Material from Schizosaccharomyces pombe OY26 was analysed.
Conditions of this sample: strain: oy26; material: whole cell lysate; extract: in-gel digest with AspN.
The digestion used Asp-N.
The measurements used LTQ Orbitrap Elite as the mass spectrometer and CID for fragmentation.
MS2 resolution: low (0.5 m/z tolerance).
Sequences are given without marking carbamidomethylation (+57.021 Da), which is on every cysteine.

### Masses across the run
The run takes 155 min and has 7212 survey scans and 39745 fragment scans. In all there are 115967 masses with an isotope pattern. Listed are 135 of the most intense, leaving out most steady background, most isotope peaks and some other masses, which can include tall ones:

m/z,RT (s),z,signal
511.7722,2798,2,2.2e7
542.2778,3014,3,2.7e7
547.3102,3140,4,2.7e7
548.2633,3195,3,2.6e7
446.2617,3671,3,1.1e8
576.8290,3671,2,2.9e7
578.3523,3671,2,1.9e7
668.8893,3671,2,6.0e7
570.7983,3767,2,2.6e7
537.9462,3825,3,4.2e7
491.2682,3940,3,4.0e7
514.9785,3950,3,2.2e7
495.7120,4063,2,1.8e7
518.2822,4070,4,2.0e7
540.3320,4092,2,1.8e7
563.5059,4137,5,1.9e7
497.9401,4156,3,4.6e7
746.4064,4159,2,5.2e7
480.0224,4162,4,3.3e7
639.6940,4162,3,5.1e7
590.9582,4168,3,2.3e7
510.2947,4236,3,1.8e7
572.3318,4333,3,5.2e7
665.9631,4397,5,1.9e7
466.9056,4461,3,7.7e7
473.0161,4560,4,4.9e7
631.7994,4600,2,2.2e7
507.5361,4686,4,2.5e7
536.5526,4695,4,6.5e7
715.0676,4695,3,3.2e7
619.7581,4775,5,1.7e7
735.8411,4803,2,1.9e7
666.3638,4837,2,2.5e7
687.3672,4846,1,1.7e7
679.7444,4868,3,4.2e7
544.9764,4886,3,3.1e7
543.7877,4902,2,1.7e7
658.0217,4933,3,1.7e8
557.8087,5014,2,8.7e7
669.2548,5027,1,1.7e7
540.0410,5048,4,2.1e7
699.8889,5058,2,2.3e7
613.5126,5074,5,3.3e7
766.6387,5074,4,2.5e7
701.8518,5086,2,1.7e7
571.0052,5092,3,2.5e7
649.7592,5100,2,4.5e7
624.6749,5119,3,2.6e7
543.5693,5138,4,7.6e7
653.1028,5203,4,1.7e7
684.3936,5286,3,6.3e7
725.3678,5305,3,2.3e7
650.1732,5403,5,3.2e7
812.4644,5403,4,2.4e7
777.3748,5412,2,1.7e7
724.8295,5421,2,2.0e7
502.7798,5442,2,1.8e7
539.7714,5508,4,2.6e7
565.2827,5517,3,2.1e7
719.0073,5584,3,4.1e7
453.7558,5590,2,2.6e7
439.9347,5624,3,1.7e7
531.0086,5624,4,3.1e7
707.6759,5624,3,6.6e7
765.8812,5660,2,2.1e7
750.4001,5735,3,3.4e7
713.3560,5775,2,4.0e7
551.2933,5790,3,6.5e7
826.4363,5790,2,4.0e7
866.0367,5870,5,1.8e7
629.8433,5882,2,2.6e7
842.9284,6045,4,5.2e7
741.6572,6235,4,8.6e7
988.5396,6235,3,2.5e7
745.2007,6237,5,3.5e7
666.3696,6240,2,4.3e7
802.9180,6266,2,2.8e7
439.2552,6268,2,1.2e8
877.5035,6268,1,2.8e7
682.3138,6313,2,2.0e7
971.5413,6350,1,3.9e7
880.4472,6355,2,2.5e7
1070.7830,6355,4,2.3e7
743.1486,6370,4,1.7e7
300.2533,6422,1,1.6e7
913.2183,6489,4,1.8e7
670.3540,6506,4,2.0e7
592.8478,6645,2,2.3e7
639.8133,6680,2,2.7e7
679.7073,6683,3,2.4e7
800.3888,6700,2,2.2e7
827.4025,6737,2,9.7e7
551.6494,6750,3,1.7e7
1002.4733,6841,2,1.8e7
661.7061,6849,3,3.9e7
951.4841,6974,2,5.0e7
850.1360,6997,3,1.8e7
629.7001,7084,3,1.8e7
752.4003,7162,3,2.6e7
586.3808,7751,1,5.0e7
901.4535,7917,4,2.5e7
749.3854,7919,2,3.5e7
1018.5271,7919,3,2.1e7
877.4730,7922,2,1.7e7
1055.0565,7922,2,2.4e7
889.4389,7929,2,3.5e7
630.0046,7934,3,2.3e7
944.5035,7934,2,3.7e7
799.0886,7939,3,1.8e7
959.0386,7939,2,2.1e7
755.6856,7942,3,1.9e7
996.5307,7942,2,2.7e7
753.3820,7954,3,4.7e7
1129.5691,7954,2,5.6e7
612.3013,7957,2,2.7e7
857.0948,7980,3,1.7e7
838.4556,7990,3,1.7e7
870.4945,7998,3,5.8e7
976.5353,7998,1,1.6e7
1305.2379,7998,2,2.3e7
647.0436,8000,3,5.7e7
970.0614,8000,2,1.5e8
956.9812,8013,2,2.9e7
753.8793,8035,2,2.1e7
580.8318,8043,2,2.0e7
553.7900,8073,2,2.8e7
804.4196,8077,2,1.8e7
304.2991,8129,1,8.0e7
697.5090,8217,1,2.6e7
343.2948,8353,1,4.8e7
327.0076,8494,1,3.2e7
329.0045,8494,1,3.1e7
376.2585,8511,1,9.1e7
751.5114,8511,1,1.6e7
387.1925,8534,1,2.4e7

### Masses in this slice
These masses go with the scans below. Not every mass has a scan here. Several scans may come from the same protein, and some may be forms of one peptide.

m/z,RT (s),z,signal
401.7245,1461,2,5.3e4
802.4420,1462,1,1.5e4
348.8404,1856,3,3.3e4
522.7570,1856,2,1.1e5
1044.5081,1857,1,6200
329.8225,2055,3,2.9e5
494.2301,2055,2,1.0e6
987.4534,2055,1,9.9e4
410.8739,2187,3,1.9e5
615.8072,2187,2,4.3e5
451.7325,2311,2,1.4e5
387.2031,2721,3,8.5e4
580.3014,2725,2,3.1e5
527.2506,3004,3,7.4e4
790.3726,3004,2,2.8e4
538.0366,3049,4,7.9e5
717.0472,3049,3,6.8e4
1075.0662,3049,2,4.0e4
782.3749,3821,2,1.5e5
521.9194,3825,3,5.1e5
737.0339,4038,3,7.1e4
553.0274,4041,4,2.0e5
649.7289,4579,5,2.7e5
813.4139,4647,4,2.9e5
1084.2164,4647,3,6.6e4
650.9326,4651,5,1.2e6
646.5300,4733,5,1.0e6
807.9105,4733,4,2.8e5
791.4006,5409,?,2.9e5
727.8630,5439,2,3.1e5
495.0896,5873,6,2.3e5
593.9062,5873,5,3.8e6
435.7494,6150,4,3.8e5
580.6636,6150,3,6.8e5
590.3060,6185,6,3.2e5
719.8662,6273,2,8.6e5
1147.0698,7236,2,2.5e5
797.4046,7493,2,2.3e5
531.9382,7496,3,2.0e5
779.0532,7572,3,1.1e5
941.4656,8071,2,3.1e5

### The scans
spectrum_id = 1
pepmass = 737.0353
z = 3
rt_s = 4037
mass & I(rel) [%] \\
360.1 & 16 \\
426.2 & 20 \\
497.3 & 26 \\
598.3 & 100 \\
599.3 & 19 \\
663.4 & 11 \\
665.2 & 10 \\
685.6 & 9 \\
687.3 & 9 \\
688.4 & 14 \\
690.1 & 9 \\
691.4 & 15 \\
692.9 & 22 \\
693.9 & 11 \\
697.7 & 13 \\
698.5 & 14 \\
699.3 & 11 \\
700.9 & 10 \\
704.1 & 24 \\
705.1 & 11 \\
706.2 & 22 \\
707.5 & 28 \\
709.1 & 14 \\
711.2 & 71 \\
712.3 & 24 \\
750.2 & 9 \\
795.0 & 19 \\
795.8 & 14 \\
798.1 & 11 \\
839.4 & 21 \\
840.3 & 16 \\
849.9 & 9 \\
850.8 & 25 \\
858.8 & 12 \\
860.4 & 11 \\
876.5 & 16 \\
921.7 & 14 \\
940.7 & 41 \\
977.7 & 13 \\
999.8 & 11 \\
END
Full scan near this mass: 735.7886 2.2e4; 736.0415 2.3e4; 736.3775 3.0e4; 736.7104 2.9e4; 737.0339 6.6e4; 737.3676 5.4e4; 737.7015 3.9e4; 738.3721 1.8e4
Fragment assignments:
  426.2 y4
  497.3 y5
  598.3 y6
  711.2 y7
  839.4 y8
  687.3 y12++
  795.0 y14++
  858.8 y15++
  940.7 y16++
  599.3 y6 M+1
  712.3 y7 M+1
Assignment: ESLYQSKYEELQITAGRHG
Posterior probability: 99%

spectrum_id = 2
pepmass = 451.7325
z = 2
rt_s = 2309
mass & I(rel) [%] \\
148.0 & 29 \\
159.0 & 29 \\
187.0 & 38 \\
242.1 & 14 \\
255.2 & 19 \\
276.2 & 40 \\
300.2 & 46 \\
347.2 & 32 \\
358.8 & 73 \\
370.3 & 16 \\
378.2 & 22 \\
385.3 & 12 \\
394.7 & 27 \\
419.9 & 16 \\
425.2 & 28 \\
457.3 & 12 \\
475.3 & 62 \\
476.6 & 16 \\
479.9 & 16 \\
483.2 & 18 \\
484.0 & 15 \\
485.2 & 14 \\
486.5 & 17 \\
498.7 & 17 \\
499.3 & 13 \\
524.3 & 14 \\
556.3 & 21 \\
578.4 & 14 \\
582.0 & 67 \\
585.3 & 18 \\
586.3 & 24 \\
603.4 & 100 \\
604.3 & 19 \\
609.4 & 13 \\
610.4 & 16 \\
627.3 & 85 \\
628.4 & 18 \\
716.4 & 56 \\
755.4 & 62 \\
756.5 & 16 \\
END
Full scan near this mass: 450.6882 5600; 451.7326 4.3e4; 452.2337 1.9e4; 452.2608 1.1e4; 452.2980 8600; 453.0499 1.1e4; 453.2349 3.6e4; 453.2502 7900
Fragment assignments:
  148.0 y1
  276.2 y2
  347.2 y3
  475.3 y4
  603.4 y5
  716.4 y6
  358.8 y6++
  187.0 b2
  300.2 b3
  556.3 b5
  627.3 b6
  755.4 b7
  378.2 b7++
  585.3 y5-H2O
  586.3 y5-NH3
  609.4 b6-H2O
  610.4 b6-NH3
  604.3 y5 M+1
  628.4 b6 M+1
  756.5 b7 M+1
Assignment: DALQQAKE
Posterior probability: 99%

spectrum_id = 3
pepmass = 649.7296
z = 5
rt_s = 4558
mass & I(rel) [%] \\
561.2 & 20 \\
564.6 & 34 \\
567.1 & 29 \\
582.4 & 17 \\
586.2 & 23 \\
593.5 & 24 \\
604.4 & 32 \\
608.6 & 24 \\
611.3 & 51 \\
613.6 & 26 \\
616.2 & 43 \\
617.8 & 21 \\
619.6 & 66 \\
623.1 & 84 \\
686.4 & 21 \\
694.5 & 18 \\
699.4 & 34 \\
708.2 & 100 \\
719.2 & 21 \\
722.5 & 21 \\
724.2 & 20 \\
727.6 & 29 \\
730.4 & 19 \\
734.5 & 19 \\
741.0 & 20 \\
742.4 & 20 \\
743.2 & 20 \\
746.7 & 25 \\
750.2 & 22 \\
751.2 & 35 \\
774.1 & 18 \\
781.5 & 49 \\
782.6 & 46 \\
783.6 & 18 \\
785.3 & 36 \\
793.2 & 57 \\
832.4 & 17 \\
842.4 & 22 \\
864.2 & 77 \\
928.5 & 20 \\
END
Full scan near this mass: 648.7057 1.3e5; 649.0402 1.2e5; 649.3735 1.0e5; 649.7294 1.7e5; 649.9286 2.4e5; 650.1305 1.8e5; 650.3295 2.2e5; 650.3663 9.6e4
Fragment assignments:
  785.3 y7
  793.2 y14++
  842.4 y15++
  611.3 y16+++
  708.2 b12++
  781.5 b13++
Assignment: DEINKRTNAENEFVTIKKDVDGAYM(+15.99)TKV
Posterior probability: 90%

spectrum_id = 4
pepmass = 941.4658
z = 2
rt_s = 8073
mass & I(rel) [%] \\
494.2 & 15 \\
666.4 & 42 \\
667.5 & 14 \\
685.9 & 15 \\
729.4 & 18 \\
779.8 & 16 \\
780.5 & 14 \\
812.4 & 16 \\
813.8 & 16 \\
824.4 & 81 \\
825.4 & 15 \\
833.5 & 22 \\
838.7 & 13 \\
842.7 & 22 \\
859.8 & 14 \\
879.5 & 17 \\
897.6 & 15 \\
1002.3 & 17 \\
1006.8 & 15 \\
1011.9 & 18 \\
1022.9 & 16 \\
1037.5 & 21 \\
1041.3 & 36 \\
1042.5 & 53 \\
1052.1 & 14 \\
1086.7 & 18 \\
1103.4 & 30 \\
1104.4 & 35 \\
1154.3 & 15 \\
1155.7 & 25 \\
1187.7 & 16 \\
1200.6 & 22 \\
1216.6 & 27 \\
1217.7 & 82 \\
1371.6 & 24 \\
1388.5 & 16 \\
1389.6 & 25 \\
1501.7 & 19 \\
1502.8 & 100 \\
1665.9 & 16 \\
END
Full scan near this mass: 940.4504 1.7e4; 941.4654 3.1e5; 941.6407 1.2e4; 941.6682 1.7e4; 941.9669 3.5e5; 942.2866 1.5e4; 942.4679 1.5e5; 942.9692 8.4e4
Fragment assignments:
  494.2 y4
  666.4 y6
  1041.3 y9
  1103.4 b9
  1216.6 b10
  1388.5 b12
  1501.7 b13
  824.4 b7-NH3
  1371.6 b12-NH3
  667.5 y6 M+1
  825.4 b7-NH3 M+1
Assignment: DNLQQEIDFLTALYQA
Posterior probability: 90%

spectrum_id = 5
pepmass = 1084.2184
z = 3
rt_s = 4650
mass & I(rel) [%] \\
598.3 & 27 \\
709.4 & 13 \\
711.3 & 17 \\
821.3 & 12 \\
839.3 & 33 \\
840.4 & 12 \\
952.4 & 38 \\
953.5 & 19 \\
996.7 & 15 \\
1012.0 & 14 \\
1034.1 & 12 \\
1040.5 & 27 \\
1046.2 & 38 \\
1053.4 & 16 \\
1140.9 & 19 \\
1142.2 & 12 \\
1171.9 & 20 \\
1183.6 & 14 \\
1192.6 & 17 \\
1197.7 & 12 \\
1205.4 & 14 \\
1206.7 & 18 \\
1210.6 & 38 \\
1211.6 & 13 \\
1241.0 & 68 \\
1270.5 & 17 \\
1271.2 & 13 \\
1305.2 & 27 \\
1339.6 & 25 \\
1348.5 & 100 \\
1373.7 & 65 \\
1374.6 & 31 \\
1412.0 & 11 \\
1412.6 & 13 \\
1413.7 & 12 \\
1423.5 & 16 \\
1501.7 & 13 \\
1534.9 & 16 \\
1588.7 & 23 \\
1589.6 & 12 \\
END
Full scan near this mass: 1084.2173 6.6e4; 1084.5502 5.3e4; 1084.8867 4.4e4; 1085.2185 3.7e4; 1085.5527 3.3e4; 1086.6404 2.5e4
Relative to scan 1, the neutral mass is about 1041.55 Da heavier. Shared peaks include scan 1's y6, y7 and y8.
Fragment assignments:
  598.3 y6
  711.3 y7
  839.3 y8
  952.4 y9
  1210.6 y11
  1373.7 y12
  1501.7 y13
  1588.7 y14
  1040.5 y18++
  1205.4 y21++
  1241.0 y22++
  1348.5 y24++
  1412.6 y25++
  1046.2 y28+++
  1534.9 b14
  1206.7 b21++
  1270.5 b22++
  1192.6 y11-H2O
  1012.0 b18-H2O++
  1197.7 b21-H2O++
  821.3 y8-H2O or y22-H2O+++
  1140.9 y20++ or b20-H2O++
  1339.6 y24-NH3++ or y24-H2O++
  840.4 y8 M+1
  953.5 y9 M+1
  1211.6 y11 M+1
  1374.6 y12 M+1
  1589.6 y14 M+1
Assignment: DIAQKSKAEAESLYQSKYEELQITAGRHG
Posterior probability: 99%

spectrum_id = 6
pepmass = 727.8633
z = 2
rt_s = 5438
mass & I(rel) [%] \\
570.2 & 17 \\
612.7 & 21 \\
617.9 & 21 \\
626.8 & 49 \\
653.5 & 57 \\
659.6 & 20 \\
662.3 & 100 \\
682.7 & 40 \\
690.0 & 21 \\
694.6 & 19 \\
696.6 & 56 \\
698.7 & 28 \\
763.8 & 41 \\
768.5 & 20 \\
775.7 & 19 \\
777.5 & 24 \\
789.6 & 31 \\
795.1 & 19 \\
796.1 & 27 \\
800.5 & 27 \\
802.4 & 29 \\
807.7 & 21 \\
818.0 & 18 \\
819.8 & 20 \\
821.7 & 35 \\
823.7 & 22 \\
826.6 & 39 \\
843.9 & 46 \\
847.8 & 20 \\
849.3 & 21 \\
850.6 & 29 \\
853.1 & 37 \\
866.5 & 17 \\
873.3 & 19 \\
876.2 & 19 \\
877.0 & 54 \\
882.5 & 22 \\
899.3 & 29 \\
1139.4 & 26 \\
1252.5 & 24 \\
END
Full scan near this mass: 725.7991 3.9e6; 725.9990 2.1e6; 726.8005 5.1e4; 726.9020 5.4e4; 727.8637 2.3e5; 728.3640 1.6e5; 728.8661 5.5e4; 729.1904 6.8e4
Fragment assignments:
  659.6 y6
  796.1 b6
  1139.4 b9
  1252.5 b10
  626.8 b10++
  662.3 b11++
Assignment: DYQELM(+15.99)NTKLAL
Posterior probability: 90%

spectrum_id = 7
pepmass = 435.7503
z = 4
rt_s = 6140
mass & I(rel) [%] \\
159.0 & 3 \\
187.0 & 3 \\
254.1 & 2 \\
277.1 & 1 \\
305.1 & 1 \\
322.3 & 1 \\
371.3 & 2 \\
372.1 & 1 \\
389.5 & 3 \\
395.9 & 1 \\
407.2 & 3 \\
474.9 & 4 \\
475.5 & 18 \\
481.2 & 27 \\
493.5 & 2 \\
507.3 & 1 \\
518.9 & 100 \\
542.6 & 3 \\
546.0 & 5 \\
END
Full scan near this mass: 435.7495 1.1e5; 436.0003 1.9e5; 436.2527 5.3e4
Fragment assignments:
  371.3 y6++
  481.2 y12+++
  518.9 y13+++
  542.6 y14+++
  187.0 b2
  159.0 a2
Assignment: DALQQAKEDLARLLR
Posterior probability: 95%

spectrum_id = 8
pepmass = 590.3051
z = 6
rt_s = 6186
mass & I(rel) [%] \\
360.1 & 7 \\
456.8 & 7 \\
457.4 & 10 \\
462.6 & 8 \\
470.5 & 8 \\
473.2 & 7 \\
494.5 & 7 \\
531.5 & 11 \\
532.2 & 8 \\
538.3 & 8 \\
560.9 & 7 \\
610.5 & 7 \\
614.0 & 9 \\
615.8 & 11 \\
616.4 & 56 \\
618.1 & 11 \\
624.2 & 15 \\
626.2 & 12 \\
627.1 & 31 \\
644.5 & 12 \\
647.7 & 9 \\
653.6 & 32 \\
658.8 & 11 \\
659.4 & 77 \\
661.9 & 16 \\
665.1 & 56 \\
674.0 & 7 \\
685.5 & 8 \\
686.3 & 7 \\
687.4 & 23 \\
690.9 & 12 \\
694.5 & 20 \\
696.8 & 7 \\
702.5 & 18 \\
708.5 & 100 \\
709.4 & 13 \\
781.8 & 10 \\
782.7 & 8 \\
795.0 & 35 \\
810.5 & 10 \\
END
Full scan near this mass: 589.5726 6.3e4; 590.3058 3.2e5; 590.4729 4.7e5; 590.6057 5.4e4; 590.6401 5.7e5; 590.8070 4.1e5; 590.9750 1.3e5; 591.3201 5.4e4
Fragment assignments:
  616.4 y15+++
  659.4 y16+++
  795.0 y19+++
  627.1 b11++
  781.8 b13++
  457.4 b8++ or y4-H2O
  708.5 b12++ or y17+++
Assignment: DTSTRTHNLEPYFESFINNLRRRVDQLKS
Posterior probability: 90%

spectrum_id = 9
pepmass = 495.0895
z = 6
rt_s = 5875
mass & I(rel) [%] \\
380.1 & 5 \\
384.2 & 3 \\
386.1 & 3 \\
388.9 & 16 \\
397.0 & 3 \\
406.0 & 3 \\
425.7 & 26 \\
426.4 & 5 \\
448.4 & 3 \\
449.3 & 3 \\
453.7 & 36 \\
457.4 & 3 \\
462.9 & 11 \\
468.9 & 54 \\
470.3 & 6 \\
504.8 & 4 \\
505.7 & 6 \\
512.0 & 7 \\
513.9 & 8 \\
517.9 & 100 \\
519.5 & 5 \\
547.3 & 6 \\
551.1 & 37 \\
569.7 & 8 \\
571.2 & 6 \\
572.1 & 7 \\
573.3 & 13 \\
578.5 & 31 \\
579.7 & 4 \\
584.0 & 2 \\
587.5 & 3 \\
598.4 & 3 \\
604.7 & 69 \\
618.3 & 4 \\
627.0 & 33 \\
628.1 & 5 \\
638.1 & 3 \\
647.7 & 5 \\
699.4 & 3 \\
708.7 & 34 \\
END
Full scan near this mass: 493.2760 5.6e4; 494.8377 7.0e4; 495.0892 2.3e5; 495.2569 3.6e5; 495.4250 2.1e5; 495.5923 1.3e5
Fragment assignments:
  517.9 y12+++
  604.7 y14+++
  513.9 b9++
  578.5 b10++
  627.0 b11++
  708.7 b12++
Assignment: DTSTRTHNLEPYFESFINNLRRRV
Posterior probability: 90%

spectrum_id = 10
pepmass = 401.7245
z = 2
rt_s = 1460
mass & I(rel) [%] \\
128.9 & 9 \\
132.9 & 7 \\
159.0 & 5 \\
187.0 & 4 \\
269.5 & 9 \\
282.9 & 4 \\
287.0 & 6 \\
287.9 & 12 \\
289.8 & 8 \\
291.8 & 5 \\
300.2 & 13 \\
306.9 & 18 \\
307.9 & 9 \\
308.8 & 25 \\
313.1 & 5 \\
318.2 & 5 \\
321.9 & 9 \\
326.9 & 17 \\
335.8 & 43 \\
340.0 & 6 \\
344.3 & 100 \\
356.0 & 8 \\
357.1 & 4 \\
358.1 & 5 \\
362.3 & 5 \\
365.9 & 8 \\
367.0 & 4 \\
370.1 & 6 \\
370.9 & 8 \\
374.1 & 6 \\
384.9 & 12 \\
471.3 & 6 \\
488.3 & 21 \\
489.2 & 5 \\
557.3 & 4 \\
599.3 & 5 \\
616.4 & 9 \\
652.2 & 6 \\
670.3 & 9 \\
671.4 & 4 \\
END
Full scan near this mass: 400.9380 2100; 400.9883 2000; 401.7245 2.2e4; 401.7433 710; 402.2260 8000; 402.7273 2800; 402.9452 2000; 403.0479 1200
Fragment assignments:
  132.9 y1
  374.1 y3
  488.3 y4
  616.4 y5
  308.8 y5++
  344.3 y6++
  187.0 b2
  557.3 b5
  670.3 b6
  335.8 b6++
  471.3 y4-NH3
  599.3 y5-NH3
  652.2 b6-H2O
  159.0 a2
  287.0 a3
  489.2 y4 M+1
  671.4 b6 M+1
Assignment: DAKNKLN
Posterior probability: 99%

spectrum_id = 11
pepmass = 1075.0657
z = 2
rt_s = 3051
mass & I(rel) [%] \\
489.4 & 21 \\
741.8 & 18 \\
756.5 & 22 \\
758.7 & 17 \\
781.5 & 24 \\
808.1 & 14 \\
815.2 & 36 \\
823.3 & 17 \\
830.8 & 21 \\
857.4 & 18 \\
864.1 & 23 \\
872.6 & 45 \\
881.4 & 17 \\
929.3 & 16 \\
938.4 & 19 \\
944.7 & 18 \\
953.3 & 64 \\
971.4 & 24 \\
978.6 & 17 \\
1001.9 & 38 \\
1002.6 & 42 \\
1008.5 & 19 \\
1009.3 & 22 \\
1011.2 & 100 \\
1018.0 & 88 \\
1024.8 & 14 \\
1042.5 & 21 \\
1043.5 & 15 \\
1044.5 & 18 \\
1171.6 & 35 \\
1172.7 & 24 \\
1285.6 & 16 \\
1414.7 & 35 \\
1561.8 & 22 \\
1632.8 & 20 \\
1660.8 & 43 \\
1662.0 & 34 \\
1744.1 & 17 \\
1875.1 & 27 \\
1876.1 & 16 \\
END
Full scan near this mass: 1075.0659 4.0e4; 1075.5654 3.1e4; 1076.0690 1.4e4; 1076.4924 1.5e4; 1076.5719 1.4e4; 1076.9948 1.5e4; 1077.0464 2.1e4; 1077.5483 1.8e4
Fragment assignments:
  489.4 y4
  978.6 y8
  953.3 y16++
  1018.0 y17++
  756.5 b6
  857.4 b7
  971.4 b8
  1042.5 b9
  1171.6 b10
  1285.6 b11
  1414.7 b12
  1561.8 b13
  781.5 b13++
  1660.8 b14
  881.4 b15++
  1875.1 b16
  1001.9 b17++
  1008.5 y17-H2O++
  872.6 b15-H2O++
  1632.8 a14
  1043.5 b9 M+1
  1172.7 b10 M+1
  1662.0 b14 M+1
  1876.1 b16 M+1
Assignment: DEINKRTNAENEFVTIKK
Posterior probability: 99%

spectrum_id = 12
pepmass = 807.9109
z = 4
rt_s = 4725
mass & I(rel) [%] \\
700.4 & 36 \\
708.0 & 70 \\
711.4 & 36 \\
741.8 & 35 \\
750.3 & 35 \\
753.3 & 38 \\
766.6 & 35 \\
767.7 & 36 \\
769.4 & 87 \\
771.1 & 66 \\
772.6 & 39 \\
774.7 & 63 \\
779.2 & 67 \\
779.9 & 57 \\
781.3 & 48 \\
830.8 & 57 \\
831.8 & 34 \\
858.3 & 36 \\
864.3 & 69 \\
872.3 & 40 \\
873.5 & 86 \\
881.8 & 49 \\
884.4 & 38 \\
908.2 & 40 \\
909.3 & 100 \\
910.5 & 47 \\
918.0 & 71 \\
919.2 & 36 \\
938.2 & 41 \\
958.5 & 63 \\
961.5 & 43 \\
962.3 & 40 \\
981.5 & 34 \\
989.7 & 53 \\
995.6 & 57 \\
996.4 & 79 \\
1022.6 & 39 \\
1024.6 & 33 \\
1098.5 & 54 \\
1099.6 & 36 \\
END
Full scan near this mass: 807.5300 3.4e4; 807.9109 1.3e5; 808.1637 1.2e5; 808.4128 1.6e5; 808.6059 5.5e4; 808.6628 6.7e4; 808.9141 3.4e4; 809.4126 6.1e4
Fragment assignments:
  769.4 y7
  884.4 y8
  1098.5 y10
  908.2 y16++
  881.8 b15++
  938.2 b16++
  1099.6 y10 M+1
Assignment: DEINKRTNAENEFVTIKKDVDGAYMTKV
Posterior probability: 90%

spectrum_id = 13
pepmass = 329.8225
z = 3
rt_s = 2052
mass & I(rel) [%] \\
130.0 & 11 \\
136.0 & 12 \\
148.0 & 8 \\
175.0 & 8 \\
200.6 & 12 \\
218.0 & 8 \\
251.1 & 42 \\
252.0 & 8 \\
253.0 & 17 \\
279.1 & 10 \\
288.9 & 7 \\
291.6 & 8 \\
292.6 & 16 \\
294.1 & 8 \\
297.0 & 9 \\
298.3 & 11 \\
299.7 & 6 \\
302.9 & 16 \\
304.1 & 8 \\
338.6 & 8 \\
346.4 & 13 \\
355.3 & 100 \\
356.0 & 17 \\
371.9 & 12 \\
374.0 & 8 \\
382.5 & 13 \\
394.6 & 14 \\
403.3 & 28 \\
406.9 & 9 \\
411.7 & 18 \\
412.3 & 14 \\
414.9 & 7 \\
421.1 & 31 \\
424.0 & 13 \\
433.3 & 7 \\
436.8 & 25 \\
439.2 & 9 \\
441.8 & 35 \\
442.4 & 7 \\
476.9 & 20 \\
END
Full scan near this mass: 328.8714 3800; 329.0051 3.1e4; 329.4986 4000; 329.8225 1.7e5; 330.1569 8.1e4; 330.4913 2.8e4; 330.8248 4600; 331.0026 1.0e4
Fragment assignments:
  148.0 y1
  439.2 y3
  355.3 y5++
  436.8 y6++
  291.6 y6+++
  279.1 b2
  218.0 b3++
  421.1 b6++
  251.1 a2
  136.0 immonium Y
Assignment: DYRNKYE
Posterior probability: 99%

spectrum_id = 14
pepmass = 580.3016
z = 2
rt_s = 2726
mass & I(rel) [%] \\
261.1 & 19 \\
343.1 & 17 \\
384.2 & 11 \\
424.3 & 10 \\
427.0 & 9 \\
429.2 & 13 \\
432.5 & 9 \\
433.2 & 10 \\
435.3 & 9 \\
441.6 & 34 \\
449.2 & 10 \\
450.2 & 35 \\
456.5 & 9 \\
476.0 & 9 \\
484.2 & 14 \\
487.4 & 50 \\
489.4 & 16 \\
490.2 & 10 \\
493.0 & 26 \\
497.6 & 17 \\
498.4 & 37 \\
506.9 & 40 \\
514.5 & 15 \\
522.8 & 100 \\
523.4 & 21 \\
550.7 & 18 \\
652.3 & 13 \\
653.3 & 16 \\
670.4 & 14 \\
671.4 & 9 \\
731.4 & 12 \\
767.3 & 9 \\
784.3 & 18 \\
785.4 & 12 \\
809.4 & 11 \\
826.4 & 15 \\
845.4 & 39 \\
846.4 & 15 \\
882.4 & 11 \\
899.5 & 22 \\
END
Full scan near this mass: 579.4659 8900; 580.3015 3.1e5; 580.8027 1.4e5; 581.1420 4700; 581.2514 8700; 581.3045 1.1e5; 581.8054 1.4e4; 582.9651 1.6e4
Compared with scan 10, the neutral mass is about 357.15 Da heavier. Shared peaks include scan 10's b6. Moved by the same mass, divided by the ion's charge: that scan's y1 to 490.2 (y4 here), y3 to 731.4 (y6 here), y4 to 845.4 (y7 here), y5++ to 487.4 (y8++ here), y6++ to 522.8 (y9++ here).
Fragment assignments:
  261.1 y2
  490.2 y4
  731.4 y6
  845.4 y7
  487.4 y8++
  522.8 y9++
  429.2 b4
  670.4 b6
  784.3 b7
  899.5 b8
  450.2 b8++
  506.9 b9++
  652.3 b6-H2O
  653.3 b6-NH3
  767.3 b7-NH3
  882.4 b8-NH3
  846.4 y7 M+1
Assignment: DAKNKLNDLE
Posterior probability: 99%

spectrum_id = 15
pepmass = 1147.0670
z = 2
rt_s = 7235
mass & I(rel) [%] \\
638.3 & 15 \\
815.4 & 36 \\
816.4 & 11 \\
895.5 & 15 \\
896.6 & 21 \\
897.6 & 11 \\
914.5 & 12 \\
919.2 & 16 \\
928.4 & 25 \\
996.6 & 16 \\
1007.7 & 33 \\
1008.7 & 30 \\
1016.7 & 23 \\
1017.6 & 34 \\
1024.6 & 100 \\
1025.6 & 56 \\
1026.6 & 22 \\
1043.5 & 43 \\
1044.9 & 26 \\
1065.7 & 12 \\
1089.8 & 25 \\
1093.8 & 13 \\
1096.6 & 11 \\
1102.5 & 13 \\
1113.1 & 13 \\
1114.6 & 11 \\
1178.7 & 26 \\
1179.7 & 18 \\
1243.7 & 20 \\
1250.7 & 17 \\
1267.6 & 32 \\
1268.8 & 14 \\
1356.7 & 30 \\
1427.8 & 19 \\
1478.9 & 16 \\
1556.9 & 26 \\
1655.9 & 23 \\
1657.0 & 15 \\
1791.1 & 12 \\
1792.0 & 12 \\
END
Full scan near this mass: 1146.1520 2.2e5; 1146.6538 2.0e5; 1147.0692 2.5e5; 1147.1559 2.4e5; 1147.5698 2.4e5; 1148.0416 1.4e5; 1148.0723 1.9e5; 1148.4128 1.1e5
Fragment assignments:
  638.3 y5
  1250.7 y11
  1478.9 y13
  1089.8 y19++
  815.4 b7
  1043.5 b9
  1243.7 b11
  1356.7 b12
  1427.8 b13
  1556.9 b14
  1655.9 b15
  1102.5 a10
  816.4 b7 M+1
  1657.0 b15 M+1
Assignment: DNNRSLDLDSIIAEVKAQYE
Posterior probability: 55%
Could also be: DNSRNLDLDSIIAEVKAQYE, probability 40%
Different peptides fit this precursor.

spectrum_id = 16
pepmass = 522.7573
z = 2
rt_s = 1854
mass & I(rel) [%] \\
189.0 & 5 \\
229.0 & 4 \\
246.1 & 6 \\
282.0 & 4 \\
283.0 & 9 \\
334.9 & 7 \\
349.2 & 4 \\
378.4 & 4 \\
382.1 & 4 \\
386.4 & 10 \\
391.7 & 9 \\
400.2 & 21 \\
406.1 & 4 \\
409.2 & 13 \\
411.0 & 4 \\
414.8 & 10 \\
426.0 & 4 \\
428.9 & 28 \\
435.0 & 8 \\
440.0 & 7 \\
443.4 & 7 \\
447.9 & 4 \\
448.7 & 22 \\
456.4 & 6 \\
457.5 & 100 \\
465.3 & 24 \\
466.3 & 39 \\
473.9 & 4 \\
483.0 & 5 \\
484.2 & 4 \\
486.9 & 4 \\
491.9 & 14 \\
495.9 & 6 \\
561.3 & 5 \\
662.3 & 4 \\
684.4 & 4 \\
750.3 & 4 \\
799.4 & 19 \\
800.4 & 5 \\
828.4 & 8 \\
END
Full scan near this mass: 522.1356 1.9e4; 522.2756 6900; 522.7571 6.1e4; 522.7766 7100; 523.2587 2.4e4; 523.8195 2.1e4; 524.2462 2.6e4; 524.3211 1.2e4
Fragment assignments:
  246.1 y2
  828.4 y7
  414.8 y7++
  465.3 y8++
  561.3 b5
  662.3 b6
  799.4 b7
  400.2 b7++
  457.5 b8++
  466.3 y4-H2O
  189.0 a2
  800.4 b7 M+1
Assignment: DTSTRTHNL
Posterior probability: 99%

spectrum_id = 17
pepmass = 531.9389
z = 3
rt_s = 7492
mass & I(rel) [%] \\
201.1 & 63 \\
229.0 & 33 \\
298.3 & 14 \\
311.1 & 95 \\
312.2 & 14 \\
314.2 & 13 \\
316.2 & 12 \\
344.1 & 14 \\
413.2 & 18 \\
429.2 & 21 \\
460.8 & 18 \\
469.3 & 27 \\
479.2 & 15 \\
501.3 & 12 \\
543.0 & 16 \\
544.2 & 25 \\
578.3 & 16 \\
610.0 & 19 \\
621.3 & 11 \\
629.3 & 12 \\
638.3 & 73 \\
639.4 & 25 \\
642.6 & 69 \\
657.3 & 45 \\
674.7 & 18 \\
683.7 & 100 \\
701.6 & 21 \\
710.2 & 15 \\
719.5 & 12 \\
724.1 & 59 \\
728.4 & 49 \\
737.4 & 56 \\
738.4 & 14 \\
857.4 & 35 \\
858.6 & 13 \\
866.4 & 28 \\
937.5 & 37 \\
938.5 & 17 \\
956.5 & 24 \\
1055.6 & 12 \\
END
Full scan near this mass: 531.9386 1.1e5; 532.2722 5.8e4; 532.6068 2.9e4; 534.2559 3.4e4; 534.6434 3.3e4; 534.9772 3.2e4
Fragment assignments:
  311.1 y2
  638.3 y5
  737.4 y6
  866.4 y7
  937.5 y8
  469.3 y8++
  683.7 y12++
  229.0 b2
  344.1 b3
  544.2 b5
  657.3 b6
  728.4 b7
  857.4 b8
  429.2 b8++
  956.5 b9
  479.2 b9++
  543.0 b10++
  578.3 b11++
  642.6 b12++
  724.1 b13++
  621.3 y5-NH3
  413.2 b4-H2O
  201.1 a2
  316.2 a3
  629.3 a6
  738.4 y6 M+1
Assignment: DLDSIIAEVKAQYE
Posterior probability: 99%

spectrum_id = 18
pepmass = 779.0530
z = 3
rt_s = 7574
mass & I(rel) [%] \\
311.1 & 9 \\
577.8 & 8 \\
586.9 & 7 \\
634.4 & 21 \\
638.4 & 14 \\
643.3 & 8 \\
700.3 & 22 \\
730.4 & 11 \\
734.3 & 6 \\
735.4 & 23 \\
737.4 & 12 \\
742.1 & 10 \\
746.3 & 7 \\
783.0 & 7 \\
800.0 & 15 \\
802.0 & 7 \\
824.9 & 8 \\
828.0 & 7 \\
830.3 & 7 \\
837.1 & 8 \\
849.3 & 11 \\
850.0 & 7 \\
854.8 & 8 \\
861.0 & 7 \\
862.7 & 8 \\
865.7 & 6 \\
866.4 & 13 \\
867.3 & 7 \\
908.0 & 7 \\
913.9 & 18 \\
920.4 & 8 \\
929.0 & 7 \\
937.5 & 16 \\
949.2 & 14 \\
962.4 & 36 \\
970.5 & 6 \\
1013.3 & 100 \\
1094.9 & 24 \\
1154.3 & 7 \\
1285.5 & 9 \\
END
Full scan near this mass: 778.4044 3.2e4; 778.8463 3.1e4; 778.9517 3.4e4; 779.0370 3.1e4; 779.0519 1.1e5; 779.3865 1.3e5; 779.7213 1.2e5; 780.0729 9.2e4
Relative to scan 17, the neutral mass is about 741.34 Da heavier. Recurring here: scan 17's y2, y5, y6, y7 and y8. Shifted by that mass, divided by the ion's charge: that scan's b2 to 970.5 (b8 here), b5 to 1285.5 (b11 here), b8++ to 800.0 (b14++ here), b10++ to 913.9 (b16++ here), b11++ to 949.2 (b17++ here).
Fragment assignments:
  311.1 y2
  638.4 y5
  737.4 y6
  866.4 y7
  937.5 y8
  970.5 b8
  586.9 b10++
  1285.5 b11
  643.3 b11++
  700.3 b12++
  735.4 b13++
  800.0 b14++
  913.9 b16++
  949.2 b17++
  1013.3 b18++
  1094.9 b19++
  730.4 b19+++
  920.4 y8-NH3
  577.8 b10-H2O++
  634.4 b11-H2O++
  867.3 y7 M+1
Assignment: (+42.01)-DNNRSLDLDSIIAEVKAQYE
Posterior probability: 70%

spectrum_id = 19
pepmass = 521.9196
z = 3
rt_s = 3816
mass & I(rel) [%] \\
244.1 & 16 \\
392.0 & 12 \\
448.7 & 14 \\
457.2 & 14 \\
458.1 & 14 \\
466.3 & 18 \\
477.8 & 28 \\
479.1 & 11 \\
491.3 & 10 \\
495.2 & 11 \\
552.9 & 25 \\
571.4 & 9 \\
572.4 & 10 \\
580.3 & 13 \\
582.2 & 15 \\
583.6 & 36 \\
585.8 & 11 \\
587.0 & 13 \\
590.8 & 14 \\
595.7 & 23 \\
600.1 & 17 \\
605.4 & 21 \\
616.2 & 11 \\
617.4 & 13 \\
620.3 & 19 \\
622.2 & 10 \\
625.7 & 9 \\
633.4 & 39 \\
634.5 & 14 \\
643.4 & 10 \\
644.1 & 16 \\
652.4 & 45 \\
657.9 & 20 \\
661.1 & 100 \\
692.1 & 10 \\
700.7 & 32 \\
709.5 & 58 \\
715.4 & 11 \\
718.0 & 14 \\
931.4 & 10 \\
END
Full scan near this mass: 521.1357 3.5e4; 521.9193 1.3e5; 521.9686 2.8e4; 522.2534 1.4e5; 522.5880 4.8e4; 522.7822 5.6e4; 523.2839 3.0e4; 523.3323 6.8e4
Fragment assignments:
  633.4 y5
  617.4 y10++
  661.1 y11++
  244.1 b2
  715.4 b6
  931.4 b8
  466.3 b8++
  587.0 b10++
  644.1 b11++
  709.5 b12++
  582.2 b5-H2O
  457.2 b8-H2O++
  700.7 b12-H2O++ or b12-NH3++
  634.5 y5 M+1
Assignment: DQSRLDSELKNMQ
Posterior probability: 99%

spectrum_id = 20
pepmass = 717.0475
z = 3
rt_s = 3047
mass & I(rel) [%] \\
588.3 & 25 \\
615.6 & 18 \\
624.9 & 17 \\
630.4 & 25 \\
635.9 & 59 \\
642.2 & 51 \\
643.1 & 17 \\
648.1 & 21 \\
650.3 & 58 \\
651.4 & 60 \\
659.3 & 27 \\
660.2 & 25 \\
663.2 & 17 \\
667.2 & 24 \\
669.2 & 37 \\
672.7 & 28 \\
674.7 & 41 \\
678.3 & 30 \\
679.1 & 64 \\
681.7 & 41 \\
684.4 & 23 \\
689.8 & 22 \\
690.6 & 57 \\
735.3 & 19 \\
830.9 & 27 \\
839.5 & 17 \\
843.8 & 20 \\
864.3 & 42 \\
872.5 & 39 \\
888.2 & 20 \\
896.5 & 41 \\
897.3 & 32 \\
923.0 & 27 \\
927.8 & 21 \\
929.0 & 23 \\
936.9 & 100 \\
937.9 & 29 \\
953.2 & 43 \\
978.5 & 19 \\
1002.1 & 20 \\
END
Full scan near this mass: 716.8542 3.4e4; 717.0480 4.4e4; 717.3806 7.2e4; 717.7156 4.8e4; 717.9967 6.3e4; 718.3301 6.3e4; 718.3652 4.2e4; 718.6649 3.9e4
The same neutral mass as scan 11, at another charge and at about the same time. Recurring here: scan 11's b17++, y8 and y16++.
Fragment assignments:
  588.3 y5
  735.3 y6
  864.3 y7
  978.5 y8
  896.5 y15++
  953.2 y16++
  635.9 y16+++
  679.1 y17+++
  1002.1 b17++
  839.5 y14++ or b7-H2O
Assignment: DEINKRTNAENEFVTIKK
Posterior probability: 99%

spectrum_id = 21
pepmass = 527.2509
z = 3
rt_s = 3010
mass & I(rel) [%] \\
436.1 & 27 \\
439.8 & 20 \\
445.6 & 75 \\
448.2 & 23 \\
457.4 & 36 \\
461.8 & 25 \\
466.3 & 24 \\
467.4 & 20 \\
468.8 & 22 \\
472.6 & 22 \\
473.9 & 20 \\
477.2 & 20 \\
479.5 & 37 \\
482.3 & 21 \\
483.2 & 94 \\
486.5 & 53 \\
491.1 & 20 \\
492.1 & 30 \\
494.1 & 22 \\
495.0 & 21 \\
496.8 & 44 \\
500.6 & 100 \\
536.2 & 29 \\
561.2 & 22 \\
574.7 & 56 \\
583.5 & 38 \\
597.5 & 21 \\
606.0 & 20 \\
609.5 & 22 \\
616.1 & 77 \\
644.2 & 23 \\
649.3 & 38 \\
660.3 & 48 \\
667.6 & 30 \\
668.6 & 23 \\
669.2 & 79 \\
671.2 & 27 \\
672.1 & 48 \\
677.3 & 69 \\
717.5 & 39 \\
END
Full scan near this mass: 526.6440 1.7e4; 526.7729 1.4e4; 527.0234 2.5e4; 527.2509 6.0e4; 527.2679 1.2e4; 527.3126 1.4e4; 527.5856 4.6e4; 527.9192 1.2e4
Relative to scan 19, the neutral mass is about 15.99 Da heavier. Shared peaks include scan 19's b8++. Shifted by that mass, divided by the ion's charge: scan 19's b12++ to 717.5, y5 to 649.3, y11++ to 669.2.
Fragment assignments:
  536.2 y4
  649.3 y5
  669.2 y11++
  466.3 b8++
  717.5 b12++
Assignment: DQSRLDSELKNM(+15.99)Q
Posterior probability: 99%

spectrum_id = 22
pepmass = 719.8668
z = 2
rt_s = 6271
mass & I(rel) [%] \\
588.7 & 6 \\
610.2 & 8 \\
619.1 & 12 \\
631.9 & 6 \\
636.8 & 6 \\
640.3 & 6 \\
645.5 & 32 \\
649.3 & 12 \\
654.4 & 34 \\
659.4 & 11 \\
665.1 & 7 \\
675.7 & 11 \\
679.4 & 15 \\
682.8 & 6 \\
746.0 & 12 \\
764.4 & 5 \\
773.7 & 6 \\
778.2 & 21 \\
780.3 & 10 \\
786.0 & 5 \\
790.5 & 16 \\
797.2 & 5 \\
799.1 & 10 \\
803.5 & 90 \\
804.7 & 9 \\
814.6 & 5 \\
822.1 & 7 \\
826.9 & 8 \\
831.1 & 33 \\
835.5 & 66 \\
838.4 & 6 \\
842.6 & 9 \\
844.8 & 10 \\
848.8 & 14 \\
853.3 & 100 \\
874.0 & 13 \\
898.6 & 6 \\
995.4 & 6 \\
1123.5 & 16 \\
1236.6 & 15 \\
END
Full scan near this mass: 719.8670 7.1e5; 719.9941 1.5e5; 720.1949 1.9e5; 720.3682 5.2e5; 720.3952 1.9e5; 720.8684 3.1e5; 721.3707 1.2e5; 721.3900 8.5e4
Relative to scan 6, the neutral mass is about 15.99 Da lighter. The peaks in common include scan 6's y6. Shifted by that mass, divided by the ion's charge: that scan's b6 to 780.3, b9 to 1123.5, b10 to 1236.6, b10++ to 619.1, b11++ to 654.4.
Fragment assignments:
  659.4 y6
  790.5 y7
  649.3 b5
  780.3 b6
  995.4 b8
  1123.5 b9
  1236.6 b10
  619.1 b10++
  654.4 b11++
Assignment: DYQELMNTKLAL
Posterior probability: 99%

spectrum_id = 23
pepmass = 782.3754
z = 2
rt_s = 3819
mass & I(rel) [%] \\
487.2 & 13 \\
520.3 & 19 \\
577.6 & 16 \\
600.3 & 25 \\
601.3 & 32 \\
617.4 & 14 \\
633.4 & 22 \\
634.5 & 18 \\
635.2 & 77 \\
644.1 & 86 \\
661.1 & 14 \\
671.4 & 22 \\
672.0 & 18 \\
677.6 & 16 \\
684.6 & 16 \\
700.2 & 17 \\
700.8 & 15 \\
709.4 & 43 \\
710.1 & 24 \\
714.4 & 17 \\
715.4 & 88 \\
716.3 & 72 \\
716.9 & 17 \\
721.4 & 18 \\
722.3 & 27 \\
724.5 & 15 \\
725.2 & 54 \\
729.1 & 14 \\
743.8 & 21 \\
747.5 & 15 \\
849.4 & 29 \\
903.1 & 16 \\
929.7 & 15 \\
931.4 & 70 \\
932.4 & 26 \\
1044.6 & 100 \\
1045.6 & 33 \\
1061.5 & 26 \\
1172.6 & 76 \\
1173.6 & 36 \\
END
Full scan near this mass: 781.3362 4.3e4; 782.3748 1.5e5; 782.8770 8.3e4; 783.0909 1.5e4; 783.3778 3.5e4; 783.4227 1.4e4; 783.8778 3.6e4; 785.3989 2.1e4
Same neutral mass as scan 19, in a different charge state and at about the same time. Shared peaks include that scan's b6, b8, b11++, b12++, y5, y10++ and y11++.
Fragment assignments:
  520.3 y4
  633.4 y5
  849.4 y7
  617.4 y10++
  661.1 y11++
  725.2 y12++
  487.2 b4
  600.3 b5
  715.4 b6
  931.4 b8
  1044.6 b9
  1172.6 b10
  644.1 b11++
  709.4 b12++
  932.4 b8 M+1
  1045.6 b9 M+1
  1173.6 b10 M+1
Assignment: DQSRLDSELKNMQ
Posterior probability: 99%

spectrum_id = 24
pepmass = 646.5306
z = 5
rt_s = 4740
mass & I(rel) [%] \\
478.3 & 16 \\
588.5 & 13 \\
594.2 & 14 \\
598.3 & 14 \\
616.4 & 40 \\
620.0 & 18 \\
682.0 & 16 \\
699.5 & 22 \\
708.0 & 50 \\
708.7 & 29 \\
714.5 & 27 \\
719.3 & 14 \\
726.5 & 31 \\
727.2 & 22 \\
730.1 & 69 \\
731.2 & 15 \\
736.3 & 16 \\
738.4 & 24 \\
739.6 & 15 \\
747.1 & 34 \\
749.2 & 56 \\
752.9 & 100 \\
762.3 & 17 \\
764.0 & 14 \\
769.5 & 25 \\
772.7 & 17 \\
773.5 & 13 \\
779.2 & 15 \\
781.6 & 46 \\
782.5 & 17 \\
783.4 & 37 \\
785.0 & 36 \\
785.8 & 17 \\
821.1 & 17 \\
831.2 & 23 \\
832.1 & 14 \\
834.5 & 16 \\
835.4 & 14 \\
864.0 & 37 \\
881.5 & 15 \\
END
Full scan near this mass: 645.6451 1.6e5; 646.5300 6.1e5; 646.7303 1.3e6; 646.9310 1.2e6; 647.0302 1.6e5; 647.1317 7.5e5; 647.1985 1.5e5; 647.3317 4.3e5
Compared with scan 3, this peptide measures about 15.99 Da lighter. The peaks in common include scan 3's b12++ and b13++. Moved by the same mass, divided by the ion's charge: that scan's y7 to 769.5, y14++ to 785.0, y15++ to 834.5.
Fragment assignments:
  478.3 y4
  769.5 y7
  785.0 y14++
  834.5 y15++
  708.0 b12++
  781.6 b13++
  831.2 b14++
  881.5 b15++
  738.4 b6-H2O
Assignment: DEINKRTNAENEFVTIKKDVDGAYMTKV
Posterior probability: 90%

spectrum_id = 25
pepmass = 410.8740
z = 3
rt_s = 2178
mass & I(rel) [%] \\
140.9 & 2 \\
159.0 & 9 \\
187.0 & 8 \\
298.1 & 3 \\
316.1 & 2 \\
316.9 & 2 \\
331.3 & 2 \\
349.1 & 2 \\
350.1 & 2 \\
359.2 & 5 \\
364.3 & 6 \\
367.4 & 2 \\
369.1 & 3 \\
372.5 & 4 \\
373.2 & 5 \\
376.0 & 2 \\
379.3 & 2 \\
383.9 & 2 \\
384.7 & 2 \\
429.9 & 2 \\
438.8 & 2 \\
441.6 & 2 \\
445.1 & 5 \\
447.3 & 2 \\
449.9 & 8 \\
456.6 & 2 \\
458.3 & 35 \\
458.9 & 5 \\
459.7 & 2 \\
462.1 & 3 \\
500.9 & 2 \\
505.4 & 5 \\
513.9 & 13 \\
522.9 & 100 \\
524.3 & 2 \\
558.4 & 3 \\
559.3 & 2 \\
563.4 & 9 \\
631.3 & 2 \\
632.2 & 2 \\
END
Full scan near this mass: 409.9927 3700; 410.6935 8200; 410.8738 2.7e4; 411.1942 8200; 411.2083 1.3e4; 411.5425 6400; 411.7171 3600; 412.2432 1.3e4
Fragment assignments:
  445.1 y4
  458.3 y8++
  522.9 y9++
  558.4 y10++
  187.0 b2
  513.9 y9-H2O++
  298.1 b3-H2O
  159.0 a2
Assignment: DAEQRGENALK
Posterior probability: 99%

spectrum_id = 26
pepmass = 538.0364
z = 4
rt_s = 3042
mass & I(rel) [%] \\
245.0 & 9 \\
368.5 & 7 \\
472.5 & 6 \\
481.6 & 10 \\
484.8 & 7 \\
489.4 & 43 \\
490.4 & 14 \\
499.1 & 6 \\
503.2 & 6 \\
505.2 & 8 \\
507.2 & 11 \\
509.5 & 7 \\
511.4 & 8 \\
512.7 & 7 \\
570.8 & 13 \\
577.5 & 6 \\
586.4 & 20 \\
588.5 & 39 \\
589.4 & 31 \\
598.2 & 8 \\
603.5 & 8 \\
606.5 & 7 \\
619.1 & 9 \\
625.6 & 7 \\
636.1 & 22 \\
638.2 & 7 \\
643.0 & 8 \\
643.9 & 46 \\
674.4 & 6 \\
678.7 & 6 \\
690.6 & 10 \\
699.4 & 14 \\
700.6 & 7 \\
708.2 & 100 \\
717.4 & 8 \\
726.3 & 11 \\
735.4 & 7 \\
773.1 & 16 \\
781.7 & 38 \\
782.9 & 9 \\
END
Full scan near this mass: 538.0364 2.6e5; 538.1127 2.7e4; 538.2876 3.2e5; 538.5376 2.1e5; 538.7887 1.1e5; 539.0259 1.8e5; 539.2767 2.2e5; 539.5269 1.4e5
Same neutral mass as scan 20, at another charge and at about the same time. Shared peaks include scan 20's y5, y6 and y16+++.
Fragment assignments:
  489.4 y4
  588.5 y5
  735.4 y6
  368.5 y6++
  598.2 y15+++
  636.1 y16+++
  245.0 b2
  586.4 b10++
  708.2 b12++
  781.7 b13++
  490.4 y4 M+1
Assignment: DEINKRTNAENEFVTIKK
Posterior probability: 99%

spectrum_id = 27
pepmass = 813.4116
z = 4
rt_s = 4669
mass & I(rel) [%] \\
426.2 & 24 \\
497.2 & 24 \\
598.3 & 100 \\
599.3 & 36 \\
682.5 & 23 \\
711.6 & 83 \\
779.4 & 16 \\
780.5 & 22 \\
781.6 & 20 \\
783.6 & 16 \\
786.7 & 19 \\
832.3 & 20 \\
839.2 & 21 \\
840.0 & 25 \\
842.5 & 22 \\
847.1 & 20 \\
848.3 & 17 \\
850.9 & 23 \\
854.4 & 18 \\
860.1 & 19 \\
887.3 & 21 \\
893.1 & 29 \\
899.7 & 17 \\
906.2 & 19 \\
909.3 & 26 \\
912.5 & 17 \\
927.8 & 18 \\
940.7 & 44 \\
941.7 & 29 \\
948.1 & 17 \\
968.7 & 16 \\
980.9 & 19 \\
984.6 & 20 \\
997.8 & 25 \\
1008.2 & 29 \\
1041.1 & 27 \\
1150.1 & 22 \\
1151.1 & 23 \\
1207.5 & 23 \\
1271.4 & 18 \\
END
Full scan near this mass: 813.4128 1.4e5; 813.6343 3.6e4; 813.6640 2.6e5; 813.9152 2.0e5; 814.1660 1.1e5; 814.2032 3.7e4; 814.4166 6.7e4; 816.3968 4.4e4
Relative to scan 1, this peptide measures about 1041.53 Da heavier. Shared peaks include that scan's y4, y5, y6 and y16++.
Fragment assignments:
  426.2 y4
  497.2 y5
  598.3 y6
  940.7 y16++
  984.6 y26+++
  842.5 b8
  832.3 b15++
  1150.1 b20++
  599.3 y6 M+1
Assignment: DIAQKSKAEAESLYQSKYEELQITAGRHG
Posterior probability: 90%

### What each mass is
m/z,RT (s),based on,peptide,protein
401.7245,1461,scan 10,DAKNKLN,"KRT1 of Homo sapiens (or a close relative), a contaminant"
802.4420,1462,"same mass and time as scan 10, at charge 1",DAKNKLN,"KRT1 of Homo sapiens (or a close relative), a contaminant"
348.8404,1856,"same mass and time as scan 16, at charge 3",DTSTRTHNL,"KRT1 of Homo sapiens (or a close relative), a contaminant"
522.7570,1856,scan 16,DTSTRTHNL,"KRT1 of Homo sapiens (or a close relative), a contaminant"
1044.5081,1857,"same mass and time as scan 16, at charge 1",DTSTRTHNL,"KRT1 of Homo sapiens (or a close relative), a contaminant"
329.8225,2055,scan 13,DYRNKYE,"KRT1 of Homo sapiens (or a close relative), a contaminant"
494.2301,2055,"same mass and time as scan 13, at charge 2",DYRNKYE,"KRT1 of Homo sapiens (or a close relative), a contaminant"
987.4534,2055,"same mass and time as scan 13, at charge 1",DYRNKYE,"KRT1 of Homo sapiens (or a close relative), a contaminant"
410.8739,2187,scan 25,DAEQRGENALK,"KRT1 of Homo sapiens (or a close relative), a contaminant"
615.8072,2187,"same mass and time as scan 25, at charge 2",DAEQRGENALK,"KRT1 of Homo sapiens (or a close relative), a contaminant"
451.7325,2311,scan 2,DALQQAKE,"KRT1 of Homo sapiens (or a close relative), a contaminant"
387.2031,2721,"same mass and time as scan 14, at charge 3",DAKNKLNDLE,"KRT1 of Homo sapiens (or a close relative), a contaminant"
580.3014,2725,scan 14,DAKNKLNDLE,"KRT1 of Homo sapiens (or a close relative), a contaminant"
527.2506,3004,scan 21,DQSRLDSELKNM(+15.99)Q,"KRT1 of Homo sapiens (or a close relative), a contaminant"
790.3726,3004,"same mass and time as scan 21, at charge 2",DQSRLDSELKNM(+15.99)Q,"KRT1 of Homo sapiens (or a close relative), a contaminant"
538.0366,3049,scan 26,DEINKRTNAENEFVTIKK,"KRT1 of Homo sapiens (or a close relative), a contaminant"
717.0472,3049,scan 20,DEINKRTNAENEFVTIKK,"KRT1 of Homo sapiens (or a close relative), a contaminant"
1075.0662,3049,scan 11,DEINKRTNAENEFVTIKK,"KRT1 of Homo sapiens (or a close relative), a contaminant"
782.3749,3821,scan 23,DQSRLDSELKNMQ,"KRT1 of Homo sapiens (or a close relative), a contaminant"
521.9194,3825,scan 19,DQSRLDSELKNMQ,"KRT1 of Homo sapiens (or a close relative), a contaminant"
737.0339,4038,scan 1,ESLYQSKYEELQITAGRHG,"KRT1 of Homo sapiens (or a close relative), a contaminant"
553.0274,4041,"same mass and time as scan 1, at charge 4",ESLYQSKYEELQITAGRHG,"KRT1 of Homo sapiens (or a close relative), a contaminant"
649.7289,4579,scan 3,DEINKRTNAENEFVTIKKDVDGAYM(+15.99)TKV,"KRT1 of Homo sapiens (or a close relative), a contaminant"
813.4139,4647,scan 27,DIAQKSKAEAESLYQSKYEELQITAGRHG,"KRT1 of Homo sapiens (or a close relative), a contaminant"
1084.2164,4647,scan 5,DIAQKSKAEAESLYQSKYEELQITAGRHG,"KRT1 of Homo sapiens (or a close relative), a contaminant"
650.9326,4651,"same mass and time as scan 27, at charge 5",DIAQKSKAEAESLYQSKYEELQITAGRHG,"KRT1 of Homo sapiens (or a close relative), a contaminant"
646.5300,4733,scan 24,DEINKRTNAENEFVTIKKDVDGAYMTKV,"KRT1 of Homo sapiens (or a close relative), a contaminant"
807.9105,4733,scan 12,DEINKRTNAENEFVTIKKDVDGAYMTKV,"KRT1 of Homo sapiens (or a close relative), a contaminant"
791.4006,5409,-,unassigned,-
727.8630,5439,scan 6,DYQELM(+15.99)NTKLAL,"KRT1 of Homo sapiens (or a close relative), a contaminant"
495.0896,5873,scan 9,DTSTRTHNLEPYFESFINNLRRRV,"KRT1 of Homo sapiens (or a close relative), a contaminant"
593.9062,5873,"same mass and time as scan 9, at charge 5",DTSTRTHNLEPYFESFINNLRRRV,"KRT1 of Homo sapiens (or a close relative), a contaminant"
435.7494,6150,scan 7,DALQQAKEDLARLLR,"KRT1 of Homo sapiens (or a close relative), a contaminant"
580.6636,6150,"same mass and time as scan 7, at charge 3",DALQQAKEDLARLLR,"KRT1 of Homo sapiens (or a close relative), a contaminant"
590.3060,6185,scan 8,DTSTRTHNLEPYFESFINNLRRRVDQLKS,"KRT1 of Homo sapiens (or a close relative), a contaminant"
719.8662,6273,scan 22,DYQELMNTKLAL,"KRT1 of Homo sapiens (or a close relative), a contaminant"
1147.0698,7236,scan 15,DNNRSLDLDSIIAEVKAQYE (uncertain),"KRT1 of Homo sapiens (or a close relative), a contaminant, if the peptide is right"
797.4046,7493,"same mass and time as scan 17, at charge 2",DLDSIIAEVKAQYE,"KRT1 of Homo sapiens (or a close relative), a contaminant"
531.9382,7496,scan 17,DLDSIIAEVKAQYE,"KRT1 of Homo sapiens (or a close relative), a contaminant"
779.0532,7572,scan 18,(+42.01)-DNNRSLDLDSIIAEVKAQYE (uncertain),"KRT1 of Homo sapiens (or a close relative), a contaminant, if the peptide is right"
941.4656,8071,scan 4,DNLQQEIDFLTALYQA,"KRT1 of Homo sapiens (or a close relative), a contaminant"

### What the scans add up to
- Scans 1, 2, 3, 4, 5, 6, 7, 8, 9, 10, 11, 12, 13, 14, 16, 17, 19, 20, 21, 22, 23, 24, 25, 26 and 27: 17 peptides of Keratin, type II cytoskeletal 1 (KRT1, P04264, Homo sapiens), a common contaminant. These scans cover residues 219-260, 265-299, 306-321, 346-388 and 428-475 of its 644 residues. Scans 15 and 18 may belong here too.